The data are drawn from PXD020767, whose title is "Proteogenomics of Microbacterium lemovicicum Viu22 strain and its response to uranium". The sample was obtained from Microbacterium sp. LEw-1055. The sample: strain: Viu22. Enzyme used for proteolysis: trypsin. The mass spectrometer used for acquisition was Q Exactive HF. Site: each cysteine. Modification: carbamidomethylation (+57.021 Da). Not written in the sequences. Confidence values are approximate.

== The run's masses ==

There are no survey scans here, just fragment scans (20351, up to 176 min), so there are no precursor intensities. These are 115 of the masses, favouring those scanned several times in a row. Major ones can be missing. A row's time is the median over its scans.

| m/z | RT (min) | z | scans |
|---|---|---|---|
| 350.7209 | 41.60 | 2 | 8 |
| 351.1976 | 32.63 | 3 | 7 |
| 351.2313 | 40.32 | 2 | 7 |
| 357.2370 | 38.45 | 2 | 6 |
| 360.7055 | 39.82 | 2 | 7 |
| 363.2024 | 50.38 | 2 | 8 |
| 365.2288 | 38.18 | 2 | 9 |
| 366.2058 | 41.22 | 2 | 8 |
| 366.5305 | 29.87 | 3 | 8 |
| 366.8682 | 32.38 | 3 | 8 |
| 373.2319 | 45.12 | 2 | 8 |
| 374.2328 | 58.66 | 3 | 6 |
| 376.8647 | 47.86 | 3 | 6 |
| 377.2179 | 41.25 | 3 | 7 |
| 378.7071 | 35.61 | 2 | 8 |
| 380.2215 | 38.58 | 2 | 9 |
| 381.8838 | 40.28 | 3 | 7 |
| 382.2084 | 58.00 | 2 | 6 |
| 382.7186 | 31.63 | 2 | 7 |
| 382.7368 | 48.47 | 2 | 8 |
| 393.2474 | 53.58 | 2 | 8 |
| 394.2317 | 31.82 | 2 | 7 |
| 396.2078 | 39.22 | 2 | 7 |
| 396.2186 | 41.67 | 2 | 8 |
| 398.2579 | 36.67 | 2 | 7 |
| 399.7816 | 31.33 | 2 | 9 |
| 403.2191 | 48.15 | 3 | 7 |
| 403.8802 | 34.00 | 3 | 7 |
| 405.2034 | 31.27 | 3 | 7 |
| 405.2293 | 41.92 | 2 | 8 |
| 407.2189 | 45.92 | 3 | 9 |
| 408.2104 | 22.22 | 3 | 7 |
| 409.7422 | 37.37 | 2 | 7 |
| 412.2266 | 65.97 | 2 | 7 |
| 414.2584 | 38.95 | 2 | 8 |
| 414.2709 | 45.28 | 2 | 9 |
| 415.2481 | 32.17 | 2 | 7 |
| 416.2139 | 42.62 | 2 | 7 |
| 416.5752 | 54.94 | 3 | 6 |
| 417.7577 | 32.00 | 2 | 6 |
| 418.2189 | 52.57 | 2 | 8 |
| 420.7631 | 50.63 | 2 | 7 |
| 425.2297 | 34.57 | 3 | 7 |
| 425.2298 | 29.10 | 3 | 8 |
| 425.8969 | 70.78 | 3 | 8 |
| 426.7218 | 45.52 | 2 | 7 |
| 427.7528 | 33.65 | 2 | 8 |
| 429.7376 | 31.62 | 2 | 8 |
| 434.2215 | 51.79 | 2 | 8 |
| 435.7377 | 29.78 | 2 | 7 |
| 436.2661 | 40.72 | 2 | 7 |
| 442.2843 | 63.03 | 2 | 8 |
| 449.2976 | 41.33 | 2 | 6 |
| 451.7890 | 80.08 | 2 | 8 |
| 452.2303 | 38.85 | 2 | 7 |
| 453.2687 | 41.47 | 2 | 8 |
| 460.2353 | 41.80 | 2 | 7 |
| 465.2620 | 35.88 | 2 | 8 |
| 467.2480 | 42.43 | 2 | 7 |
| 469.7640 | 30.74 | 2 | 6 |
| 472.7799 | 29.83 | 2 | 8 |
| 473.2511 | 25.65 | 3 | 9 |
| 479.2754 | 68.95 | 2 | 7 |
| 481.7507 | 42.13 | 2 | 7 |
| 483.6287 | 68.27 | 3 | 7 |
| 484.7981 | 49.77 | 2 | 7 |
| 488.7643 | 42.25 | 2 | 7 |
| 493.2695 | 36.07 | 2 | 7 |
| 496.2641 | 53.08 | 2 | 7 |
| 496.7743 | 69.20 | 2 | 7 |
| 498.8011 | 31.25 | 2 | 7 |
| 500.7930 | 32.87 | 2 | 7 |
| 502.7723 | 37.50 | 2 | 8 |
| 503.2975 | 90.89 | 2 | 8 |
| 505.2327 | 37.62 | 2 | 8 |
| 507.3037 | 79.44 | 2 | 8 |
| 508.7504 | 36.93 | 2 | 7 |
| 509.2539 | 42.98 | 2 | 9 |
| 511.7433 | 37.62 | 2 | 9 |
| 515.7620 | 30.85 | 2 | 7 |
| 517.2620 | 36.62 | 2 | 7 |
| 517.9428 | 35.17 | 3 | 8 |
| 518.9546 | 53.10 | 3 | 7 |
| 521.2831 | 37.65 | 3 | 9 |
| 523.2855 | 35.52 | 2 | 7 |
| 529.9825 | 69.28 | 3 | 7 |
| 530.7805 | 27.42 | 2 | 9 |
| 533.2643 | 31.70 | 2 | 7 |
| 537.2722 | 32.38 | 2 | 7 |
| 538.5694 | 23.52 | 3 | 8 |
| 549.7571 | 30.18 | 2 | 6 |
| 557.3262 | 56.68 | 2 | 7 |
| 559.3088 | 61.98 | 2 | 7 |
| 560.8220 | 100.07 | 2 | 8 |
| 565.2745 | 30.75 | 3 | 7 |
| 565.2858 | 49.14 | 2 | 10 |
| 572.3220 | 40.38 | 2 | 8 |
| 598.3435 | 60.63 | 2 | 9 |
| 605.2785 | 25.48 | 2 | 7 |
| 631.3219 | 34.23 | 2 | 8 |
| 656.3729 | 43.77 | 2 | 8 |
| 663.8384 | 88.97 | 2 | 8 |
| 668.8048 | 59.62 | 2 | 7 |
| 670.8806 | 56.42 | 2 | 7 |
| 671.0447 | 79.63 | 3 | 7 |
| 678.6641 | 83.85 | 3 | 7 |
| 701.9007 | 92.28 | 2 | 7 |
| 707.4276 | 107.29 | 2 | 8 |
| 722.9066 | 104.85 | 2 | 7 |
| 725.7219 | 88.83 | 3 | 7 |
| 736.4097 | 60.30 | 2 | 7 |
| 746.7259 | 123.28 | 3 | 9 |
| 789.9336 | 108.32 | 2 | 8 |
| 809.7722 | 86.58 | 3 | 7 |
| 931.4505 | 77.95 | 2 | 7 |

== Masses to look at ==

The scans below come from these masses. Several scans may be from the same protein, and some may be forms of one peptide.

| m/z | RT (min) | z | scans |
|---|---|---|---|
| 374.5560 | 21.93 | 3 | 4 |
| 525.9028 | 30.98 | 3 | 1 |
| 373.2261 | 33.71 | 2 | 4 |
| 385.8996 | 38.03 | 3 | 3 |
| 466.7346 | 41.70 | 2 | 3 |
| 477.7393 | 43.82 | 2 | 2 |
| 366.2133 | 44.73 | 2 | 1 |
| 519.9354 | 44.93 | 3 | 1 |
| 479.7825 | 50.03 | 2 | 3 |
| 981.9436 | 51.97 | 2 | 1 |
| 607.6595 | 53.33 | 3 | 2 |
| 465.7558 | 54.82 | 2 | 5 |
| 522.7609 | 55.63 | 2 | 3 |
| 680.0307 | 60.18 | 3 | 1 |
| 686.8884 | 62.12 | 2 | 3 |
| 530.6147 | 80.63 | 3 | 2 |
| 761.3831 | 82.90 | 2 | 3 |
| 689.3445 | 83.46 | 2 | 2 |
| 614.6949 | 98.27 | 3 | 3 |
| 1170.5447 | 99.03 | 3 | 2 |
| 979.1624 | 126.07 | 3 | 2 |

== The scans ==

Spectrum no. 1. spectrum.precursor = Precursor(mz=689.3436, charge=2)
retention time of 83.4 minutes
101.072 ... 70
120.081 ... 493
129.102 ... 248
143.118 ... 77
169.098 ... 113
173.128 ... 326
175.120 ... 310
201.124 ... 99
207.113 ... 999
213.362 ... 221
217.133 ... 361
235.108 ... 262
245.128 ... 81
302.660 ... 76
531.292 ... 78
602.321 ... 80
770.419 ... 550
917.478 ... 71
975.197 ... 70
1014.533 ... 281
Match: SFEPFPAAAGIDR
Estimated confidence: confident
Next best: -
Peak labels: 120.08: F immonium, 169.10: internal PA, 175.12: y_1, 207.11: a_2, 217.13: internal PF-CO, 235.11: b_2, 245.13: internal PF, 531.29: y_5, 602.32: y_6, 770.42: y_8, 917.48: y_9, 1014.53: y_10

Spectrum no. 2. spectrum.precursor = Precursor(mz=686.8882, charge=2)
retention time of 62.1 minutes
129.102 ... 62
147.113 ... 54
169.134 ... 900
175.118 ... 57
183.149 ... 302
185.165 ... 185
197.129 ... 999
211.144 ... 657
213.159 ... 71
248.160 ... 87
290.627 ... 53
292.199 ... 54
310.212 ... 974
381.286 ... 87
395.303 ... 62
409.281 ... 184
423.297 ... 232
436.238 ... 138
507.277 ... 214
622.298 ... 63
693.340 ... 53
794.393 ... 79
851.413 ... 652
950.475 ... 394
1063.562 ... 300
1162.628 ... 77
Match: IPVLVGTADASTTK
Estimated confidence: confident
Next best: -
Peak labels: 129.10: y_1-H2O, 147.11: y_1, 169.13: internal PV-CO, 183.15: a_2, 185.17: internal VL-CO, 197.13: internal PV, 211.14: b_2, 213.16: internal VL, 248.16: y_2, 292.20: b_3-H2O, 310.21: b_3, 395.30: a_4, 409.28: internal PVLV, 423.30: b_4, 436.24: y_4, 507.28: y_5, 622.30: y_6, 693.34: y_7, 794.39: y_8, 851.41: y_9, 950.48: y_10, 1063.56: y_11, 1162.63: y_12

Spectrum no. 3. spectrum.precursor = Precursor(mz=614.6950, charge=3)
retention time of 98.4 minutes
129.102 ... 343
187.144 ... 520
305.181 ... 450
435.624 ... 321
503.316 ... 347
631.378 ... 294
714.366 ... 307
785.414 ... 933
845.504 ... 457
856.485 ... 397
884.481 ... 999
Match: LRDDLTAVITLQVVSAK
Estimated confidence: fairly confident
Next best: -
Peak labels: 129.10: y_1-H2O, 305.18: y_3, 503.32: y_5, 631.38: y_6, 714.37: b_6, 785.41: b_7, 845.50: y_8, 856.49: y_16-NH3 2+, 884.48: b_8

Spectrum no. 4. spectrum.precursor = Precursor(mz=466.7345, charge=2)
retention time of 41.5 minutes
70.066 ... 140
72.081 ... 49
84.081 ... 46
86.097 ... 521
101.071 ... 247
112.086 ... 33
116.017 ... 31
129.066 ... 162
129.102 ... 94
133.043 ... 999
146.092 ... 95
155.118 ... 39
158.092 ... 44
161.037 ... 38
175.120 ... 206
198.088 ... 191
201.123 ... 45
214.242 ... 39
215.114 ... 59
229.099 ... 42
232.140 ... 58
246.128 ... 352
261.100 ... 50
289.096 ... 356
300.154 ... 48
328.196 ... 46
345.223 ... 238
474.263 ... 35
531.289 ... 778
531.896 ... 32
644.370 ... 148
Match: GACIGELGR
Estimated confidence: confident
Next best: -
Peak labels: 86.10: L/I immonium, 101.07: a_2, 112.09: R-NH3 immonium, 129.07: b_2, 133.04: C(cam) immonium, 158.09: y_1-NH3, 175.12: y_1, 215.11: y_2-NH3, 232.14: y_2, 261.10: a_3, 289.10: b_3, 300.15: internal IGE, 328.20: y_3-NH3, 345.22: y_3, 474.26: y_4, 531.29: y_5, 644.37: y_6

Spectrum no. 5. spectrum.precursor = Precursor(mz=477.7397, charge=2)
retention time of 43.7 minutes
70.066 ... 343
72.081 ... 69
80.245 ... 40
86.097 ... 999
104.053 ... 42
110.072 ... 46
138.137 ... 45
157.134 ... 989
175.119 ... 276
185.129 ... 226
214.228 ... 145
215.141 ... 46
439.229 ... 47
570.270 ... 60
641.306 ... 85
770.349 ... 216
Match: AIEAMTYR
Estimated confidence: confident
Next best: -
Peak labels: 86.10: L/I immonium, 104.05: M immonium, 157.13: a_2, 175.12: y_1, 185.13: b_2, 439.23: y_3, 570.27: y_4, 641.31: y_5, 770.35: y_6

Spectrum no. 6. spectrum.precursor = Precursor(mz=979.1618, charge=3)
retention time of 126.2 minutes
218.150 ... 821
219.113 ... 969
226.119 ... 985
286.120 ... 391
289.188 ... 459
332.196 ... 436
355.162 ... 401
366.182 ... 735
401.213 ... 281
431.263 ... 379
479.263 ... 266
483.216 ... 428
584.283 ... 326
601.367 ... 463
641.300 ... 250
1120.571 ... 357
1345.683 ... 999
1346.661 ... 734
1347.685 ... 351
Match: FAFLASLEPGMLGQGAPQEQFDGIAAAAK
Estimated confidence: fairly confident
Next best: -
Peak labels: 218.15: y_2, 219.11: b_2, 226.12: internal PQ, 286.12: internal PGM, 289.19: y_3, 332.20: internal AFL, 355.16: internal PQE, 366.18: b_3, 431.26: y_5, 479.26: b_4, 584.28: internal PGMLGQ, 601.37: y_7, 1120.57: y_11, 1345.68: y_13

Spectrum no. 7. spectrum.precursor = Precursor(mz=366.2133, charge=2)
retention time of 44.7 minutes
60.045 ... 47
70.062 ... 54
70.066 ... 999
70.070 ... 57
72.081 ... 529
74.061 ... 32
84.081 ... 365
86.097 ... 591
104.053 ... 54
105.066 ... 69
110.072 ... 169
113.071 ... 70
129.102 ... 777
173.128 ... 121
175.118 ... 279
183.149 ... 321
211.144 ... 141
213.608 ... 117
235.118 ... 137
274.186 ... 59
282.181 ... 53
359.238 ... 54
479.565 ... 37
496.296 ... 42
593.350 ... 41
Match: unknown

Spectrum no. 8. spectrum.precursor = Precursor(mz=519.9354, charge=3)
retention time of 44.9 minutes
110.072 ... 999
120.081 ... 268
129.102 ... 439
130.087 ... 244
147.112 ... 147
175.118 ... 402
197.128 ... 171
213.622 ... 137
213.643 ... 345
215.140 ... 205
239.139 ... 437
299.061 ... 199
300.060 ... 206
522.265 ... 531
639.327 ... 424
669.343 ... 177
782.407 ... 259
Match: AARPQDHLFPSYR
Estimated confidence: fairly confident
Next best: -
Peak labels: 110.07: H immonium, 120.08: F immonium, 175.12: y_1, 522.27: y_4, 639.33: b_6, 669.34: y_5, 782.41: y_6

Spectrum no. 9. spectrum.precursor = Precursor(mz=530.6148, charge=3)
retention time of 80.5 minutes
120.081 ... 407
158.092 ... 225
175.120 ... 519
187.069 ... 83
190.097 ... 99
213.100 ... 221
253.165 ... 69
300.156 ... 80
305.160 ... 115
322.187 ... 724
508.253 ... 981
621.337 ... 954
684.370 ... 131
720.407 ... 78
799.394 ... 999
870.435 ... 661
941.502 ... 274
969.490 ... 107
Match: LRDIADDAVLGEFR
Estimated confidence: confident
Next best: -
Peak labels: 120.08: F immonium, 158.09: y_1-NH3, 175.12: y_1, 253.17: b_2-NH3, 300.16: internal DIA, 305.16: y_2-NH3, 322.19: y_2, 508.25: y_4, 621.34: y_5, 684.37: b_6, 720.41: y_6, 799.39: b_7, 870.44: b_8

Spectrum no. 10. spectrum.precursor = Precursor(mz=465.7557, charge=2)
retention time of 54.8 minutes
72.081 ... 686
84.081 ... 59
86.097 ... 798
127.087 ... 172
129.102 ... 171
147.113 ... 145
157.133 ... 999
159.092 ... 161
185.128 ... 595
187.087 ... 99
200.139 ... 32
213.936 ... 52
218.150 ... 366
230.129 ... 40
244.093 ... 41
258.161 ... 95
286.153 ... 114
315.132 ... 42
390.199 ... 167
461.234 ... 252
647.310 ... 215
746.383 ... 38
Match: ALVWAGDAK
Estimated confidence: confident
Next best: -
Peak labels: 72.08: V immonium, 84.08: K-NH3 immonium, 86.10: L/I immonium, 129.10: y_1-H2O, 147.11: y_1, 157.13: a_2, 159.09: W immonium, 185.13: b_2, 187.09: y_4-NH3 2+, 200.14: y_2-H2O, 218.15: y_2, 244.09: internal AGD, 258.16: internal VW-CO, 286.15: internal VW, 315.13: internal AGDA, 390.20: y_4, 461.23: y_5, 647.31: y_6, 746.38: y_7

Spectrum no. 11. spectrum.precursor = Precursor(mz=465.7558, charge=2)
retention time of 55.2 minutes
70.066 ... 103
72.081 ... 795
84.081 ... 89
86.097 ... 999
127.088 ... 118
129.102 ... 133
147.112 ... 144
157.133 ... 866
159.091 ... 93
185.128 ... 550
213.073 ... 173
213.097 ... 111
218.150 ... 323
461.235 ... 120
Same precursor as scan 10 and at about the same time. Shared peaks include that scan's b_2, y_1, y_2 and y_5.
Match: ALVWAGDAK
Estimated confidence: confident
Next best: -
Peak labels: 72.08: V immonium, 84.08: K-NH3 immonium, 86.10: L/I immonium, 129.10: y_1-H2O, 147.11: y_1, 157.13: a_2, 159.09: W immonium, 185.13: b_2, 218.15: y_2, 461.24: y_5

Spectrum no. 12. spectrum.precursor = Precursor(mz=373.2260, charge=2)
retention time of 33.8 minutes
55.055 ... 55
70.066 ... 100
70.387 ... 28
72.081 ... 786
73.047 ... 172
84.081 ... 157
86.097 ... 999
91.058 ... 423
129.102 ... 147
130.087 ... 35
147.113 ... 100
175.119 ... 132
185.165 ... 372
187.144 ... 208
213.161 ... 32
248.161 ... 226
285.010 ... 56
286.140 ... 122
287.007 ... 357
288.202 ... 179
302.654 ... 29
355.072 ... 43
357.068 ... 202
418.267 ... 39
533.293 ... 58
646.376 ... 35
Match: VIDGLTK
Estimated confidence: confident
Next best: -
Peak labels: 72.08: V immonium, 84.08: K-NH3 immonium, 86.10: L/I immonium, 129.10: y_1-H2O, 130.09: y_1-NH3, 147.11: y_1, 185.17: a_2, 213.16: b_2, 248.16: y_2, 286.14: internal IDG, 418.27: y_4, 533.29: y_5, 646.38: y_6

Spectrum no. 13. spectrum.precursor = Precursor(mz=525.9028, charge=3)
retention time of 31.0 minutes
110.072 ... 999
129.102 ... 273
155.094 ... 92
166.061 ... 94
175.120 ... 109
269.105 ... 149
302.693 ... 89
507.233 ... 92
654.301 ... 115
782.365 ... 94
Match: MHQYPHQFSGGMR
Estimated confidence: fairly confident
Next best: -
Peak labels: 110.07: H immonium, 175.12: y_1, 269.11: b_2, 507.23: y_5, 654.30: y_6, 782.37: y_7

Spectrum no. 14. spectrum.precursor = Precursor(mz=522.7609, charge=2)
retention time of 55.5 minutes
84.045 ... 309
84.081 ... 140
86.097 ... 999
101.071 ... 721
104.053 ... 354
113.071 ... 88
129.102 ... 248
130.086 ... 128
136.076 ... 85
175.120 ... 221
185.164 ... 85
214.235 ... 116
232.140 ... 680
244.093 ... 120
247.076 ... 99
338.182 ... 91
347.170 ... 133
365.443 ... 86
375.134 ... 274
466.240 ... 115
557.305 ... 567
Match: MDQLPLDGR
Estimated confidence: confident
Next best: -
Peak labels: 84.05: Q-NH3 immonium, 86.10: L/I immonium, 101.07: Q immonium, 104.05: M immonium, 175.12: y_1, 232.14: y_2, 244.09: internal DQ, 247.08: b_2, 347.17: y_3, 375.13: b_3, 557.31: y_5

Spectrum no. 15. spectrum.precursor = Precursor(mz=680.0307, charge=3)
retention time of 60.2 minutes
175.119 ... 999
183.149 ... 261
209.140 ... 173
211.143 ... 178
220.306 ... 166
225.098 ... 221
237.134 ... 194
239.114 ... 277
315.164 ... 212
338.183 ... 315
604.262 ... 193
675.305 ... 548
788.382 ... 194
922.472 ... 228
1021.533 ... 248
Match: THTTQKVPIMLIAGEQDR
Estimated confidence: leaning
Next best: THTTQKVPLMLIAGEQDR [doubtful]
Peak labels, taking the likeliest candidate: 175.12: y_1, 183.15: internal PI-CO, 211.14: internal PI, 239.11: b_2, 604.26: y_5, 675.31: y_6, 788.38: y_7

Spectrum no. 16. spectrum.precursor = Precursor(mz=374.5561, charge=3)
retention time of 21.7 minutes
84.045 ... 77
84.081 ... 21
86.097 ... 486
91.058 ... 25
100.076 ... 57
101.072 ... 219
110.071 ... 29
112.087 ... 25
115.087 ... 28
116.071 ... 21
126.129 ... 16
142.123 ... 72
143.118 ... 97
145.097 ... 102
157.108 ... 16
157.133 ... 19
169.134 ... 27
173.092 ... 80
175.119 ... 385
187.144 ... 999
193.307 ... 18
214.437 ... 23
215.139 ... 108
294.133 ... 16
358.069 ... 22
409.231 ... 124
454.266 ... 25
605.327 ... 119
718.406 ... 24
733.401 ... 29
Match: TLATLGRPHR
Estimated confidence: fairly confident
Next best: -
Peak labels: 86.10: L/I immonium, 110.07: H immonium, 112.09: R-NH3 immonium, 145.10: internal AT-CO, 157.11: y_1-H2O, 173.09: internal AT, 175.12: y_1, 187.14: a_2, 215.14: b_2, 409.23: y_3, 454.27: y_8 2+, 605.33: y_5-NH3, 718.41: y_6-NH3

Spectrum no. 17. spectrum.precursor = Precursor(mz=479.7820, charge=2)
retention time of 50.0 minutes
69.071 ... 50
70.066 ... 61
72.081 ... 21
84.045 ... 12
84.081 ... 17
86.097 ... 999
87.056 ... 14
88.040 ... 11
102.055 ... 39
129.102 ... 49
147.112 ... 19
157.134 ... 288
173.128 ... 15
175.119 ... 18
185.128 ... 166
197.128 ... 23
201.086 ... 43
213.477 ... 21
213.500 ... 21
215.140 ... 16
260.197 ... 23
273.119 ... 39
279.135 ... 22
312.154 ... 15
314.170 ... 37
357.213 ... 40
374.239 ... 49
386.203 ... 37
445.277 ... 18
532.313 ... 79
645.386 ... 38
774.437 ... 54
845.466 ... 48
Match: IAELSANLK
Estimated confidence: confident
Next best: -
Peak labels: 84.05: E-H2O immonium, 84.08: K-NH3 immonium, 86.10: L/I immonium, 87.06: N immonium, 102.06: E immonium, 129.10: y_1-H2O, 147.11: y_1, 157.13: a_2, 185.13: b_2, 201.09: internal AE, 260.20: y_2, 273.12: internal SAN, 314.17: b_3, 357.21: y_3-NH3, 374.24: y_3, 386.20: internal LSAN, 445.28: y_4, 532.31: y_5, 645.39: y_6, 774.44: y_7, 845.47: y_8

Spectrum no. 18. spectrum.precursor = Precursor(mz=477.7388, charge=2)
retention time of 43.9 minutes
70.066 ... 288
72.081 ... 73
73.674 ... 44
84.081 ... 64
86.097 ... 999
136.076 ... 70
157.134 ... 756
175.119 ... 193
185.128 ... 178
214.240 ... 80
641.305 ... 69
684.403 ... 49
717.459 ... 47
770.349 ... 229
The same precursor as scan 5 and at about the same time. Shared peaks include scan 5's b_2, y_1, y_5 and y_6.
Match: AIEAMTYR
Estimated confidence: fairly confident
Next best: -
Peak labels: 86.10: L/I immonium, 136.08: Y immonium, 157.13: a_2, 175.12: y_1, 185.13: b_2, 641.31: y_5, 770.35: y_6

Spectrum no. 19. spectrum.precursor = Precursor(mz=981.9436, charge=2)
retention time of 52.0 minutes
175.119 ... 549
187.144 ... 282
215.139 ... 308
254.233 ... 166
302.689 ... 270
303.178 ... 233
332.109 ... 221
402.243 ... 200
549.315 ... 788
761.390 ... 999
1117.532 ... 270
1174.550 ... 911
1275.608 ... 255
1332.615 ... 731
Match: LTDDDAGTGGGGANPDFVQR
Estimated confidence: confident
Next best: -
Peak labels: 175.12: y_1, 187.14: a_2, 215.14: b_2, 303.18: y_2, 332.11: internal TDD, 402.24: y_3, 549.32: y_4, 761.39: y_6, 1117.53: y_11, 1174.55: y_12, 1275.61: y_13, 1332.62: y_14

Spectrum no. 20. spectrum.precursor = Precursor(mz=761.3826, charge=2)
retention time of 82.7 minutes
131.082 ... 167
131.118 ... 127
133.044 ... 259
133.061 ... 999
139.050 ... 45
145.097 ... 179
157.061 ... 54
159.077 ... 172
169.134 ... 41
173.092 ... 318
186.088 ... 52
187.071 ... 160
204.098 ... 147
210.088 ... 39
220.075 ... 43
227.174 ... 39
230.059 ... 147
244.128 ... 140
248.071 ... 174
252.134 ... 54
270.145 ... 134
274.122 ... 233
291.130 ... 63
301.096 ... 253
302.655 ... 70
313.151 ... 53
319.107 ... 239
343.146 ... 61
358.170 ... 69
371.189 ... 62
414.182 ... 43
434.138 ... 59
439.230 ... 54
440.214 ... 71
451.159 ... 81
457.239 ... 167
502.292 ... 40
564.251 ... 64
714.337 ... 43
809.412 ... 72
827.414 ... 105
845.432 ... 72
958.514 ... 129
Match: TAANVSSTLILCSAN
Estimated confidence: confident
Next best: -
Peak labels: 131.08: internal SA-CO, 133.04: C(cam) immonium, 133.06: y_1, 145.10: a_2, 159.08: internal SA, 173.09: b_2, 186.09: y_2-H2O, 187.07: y_2-NH3, 204.10: y_2, 220.08: internal CS-CO, 227.17: internal LI, 230.06: internal CS-H2O, 244.13: b_3, 248.07: internal CS, 274.12: internal LC, 291.13: y_3, 301.10: internal CSA-H2O, 319.11: internal CSA, 358.17: b_4, 434.14: y_4-NH3, 439.23: b_5-H2O, 440.21: b_5-NH3, 451.16: y_4, 457.24: b_5, 564.25: y_5, 714.34: b_8-H2O, 827.41: b_9-H2O, 845.43: b_9, 958.51: b_10

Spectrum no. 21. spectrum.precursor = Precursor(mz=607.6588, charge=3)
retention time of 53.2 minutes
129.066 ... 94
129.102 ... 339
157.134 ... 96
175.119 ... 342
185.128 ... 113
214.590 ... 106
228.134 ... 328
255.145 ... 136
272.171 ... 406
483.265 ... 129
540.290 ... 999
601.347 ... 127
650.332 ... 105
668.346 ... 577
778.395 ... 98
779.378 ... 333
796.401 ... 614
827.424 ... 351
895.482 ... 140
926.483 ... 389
Match: GKEGDIVAGVVQQGPNPR
Estimated confidence: fairly confident
Next best: -
Peak labels: 129.07: internal AG, 175.12: y_1, 228.13: internal VQ, 255.15: y_2-NH3, 272.17: y_2, 483.27: y_4, 540.29: y_5, 668.35: y_6, 779.38: y_7-NH3, 796.40: y_7, 827.42: b_9, 895.48: y_8, 926.48: b_10

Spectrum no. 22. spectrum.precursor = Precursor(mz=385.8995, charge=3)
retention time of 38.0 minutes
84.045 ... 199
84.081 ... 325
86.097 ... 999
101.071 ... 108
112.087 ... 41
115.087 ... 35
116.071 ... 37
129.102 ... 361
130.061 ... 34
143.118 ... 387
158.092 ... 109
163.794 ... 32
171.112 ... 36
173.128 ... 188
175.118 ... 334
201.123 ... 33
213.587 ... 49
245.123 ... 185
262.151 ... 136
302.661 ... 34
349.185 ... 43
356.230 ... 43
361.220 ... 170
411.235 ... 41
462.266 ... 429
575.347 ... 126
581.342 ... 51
Match: GLKGPQITVSR
Estimated confidence: confident
Next best: -
Peak labels: 84.05: Q-NH3 immonium, 84.08: K-NH3 immonium, 86.10: L/I immonium, 101.07: Q immonium, 112.09: R-NH3 immonium, 143.12: a_2, 158.09: y_1-NH3, 171.11: b_2, 173.13: internal TV-CO, 175.12: y_1, 201.12: internal TV, 245.12: y_2-NH3, 262.15: y_2, 356.23: b_4, 361.22: y_3, 411.24: internal KGPQ, 462.27: y_4, 575.35: y_5, 581.34: b_6

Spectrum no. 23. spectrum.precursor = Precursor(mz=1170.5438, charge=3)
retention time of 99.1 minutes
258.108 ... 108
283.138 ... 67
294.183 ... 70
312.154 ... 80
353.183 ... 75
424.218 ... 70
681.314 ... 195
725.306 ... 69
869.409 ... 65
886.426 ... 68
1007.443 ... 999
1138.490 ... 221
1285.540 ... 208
Match: EQIAASANTPVDAPPVTNGDYIFMPGQNGYEDK
Estimated confidence: tentative
Next best: -
Peak labels: 258.11: b_2, 283.14: internal PGQ, 294.18: internal PPV, 312.15: internal PVD, 353.18: b_3-H2O, 424.22: b_4-H2O, 725.31: y_6, 869.41: b_9-NH3, 886.43: b_9, 1007.44: y_9, 1138.49: y_10, 1285.54: y_11

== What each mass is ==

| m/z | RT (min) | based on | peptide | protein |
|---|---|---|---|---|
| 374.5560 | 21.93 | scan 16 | TLATLGRPHR | - |
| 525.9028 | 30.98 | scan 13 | MHQYPHQFSGGMR | - |
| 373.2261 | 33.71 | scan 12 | VIDGLTK | rnj |
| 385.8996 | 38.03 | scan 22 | GLKGPQITVSR | a variant or close relative of nusA |
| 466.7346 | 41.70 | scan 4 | GACIGELGR | nusA |
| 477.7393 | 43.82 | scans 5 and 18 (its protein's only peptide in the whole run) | AIEAMTYR | 2-oxoisovalerate dehydrogenase subunit alpha (A0A4Y3QQK7) (rests on one peptide) |
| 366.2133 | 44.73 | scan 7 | not assigned | - |
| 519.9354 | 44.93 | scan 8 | AARPQDHLFPSYR | - |
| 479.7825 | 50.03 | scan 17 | IAELSANLK | - |
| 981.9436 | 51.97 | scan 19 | LTDDDAGTGGGGANPDFVQR | - |
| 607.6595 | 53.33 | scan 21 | GKEGDIVAGVVQQGPNPR | nusA |
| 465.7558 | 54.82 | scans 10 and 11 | ALVWAGDAK | - |
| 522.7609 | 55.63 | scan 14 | MDQLPLDGR | rnj |
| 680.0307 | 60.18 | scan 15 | THTTQKVPIMLIAGEQDR (I or L uncertain) | thrS |
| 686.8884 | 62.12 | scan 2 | IPVLVGTADASTTK | - |
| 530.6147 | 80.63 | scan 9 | LRDIADDAVLGEFR | nusA |
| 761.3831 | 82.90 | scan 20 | TAANVSSTLILCSAN | - |
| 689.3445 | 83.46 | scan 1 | SFEPFPAAAGIDR | - |
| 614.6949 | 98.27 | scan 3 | LRDDLTAVITLQVVSAK | - |
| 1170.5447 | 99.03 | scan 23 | EQIAASANTPVDAPPVTNGDYIFMPGQNGYEDK (uncertain) | - |
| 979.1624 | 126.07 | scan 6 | FAFLASLEPGMLGQGAPQEQFDGIAAAAK | - |

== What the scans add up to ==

- Scans 4, 9, 21 and 22: 4 peptides of Transcription termination/antitermination protein NusA (nusA, A0A147EXU5, Microbacterium testaceum) or of its close relatives.
- Scans 12 and 14: 2 peptides of Ribonuclease J (rnj, A0A2T7WX70, Microbacterium testaceum). These scans cover residues 173-181 and 350-356 of its 558 residues.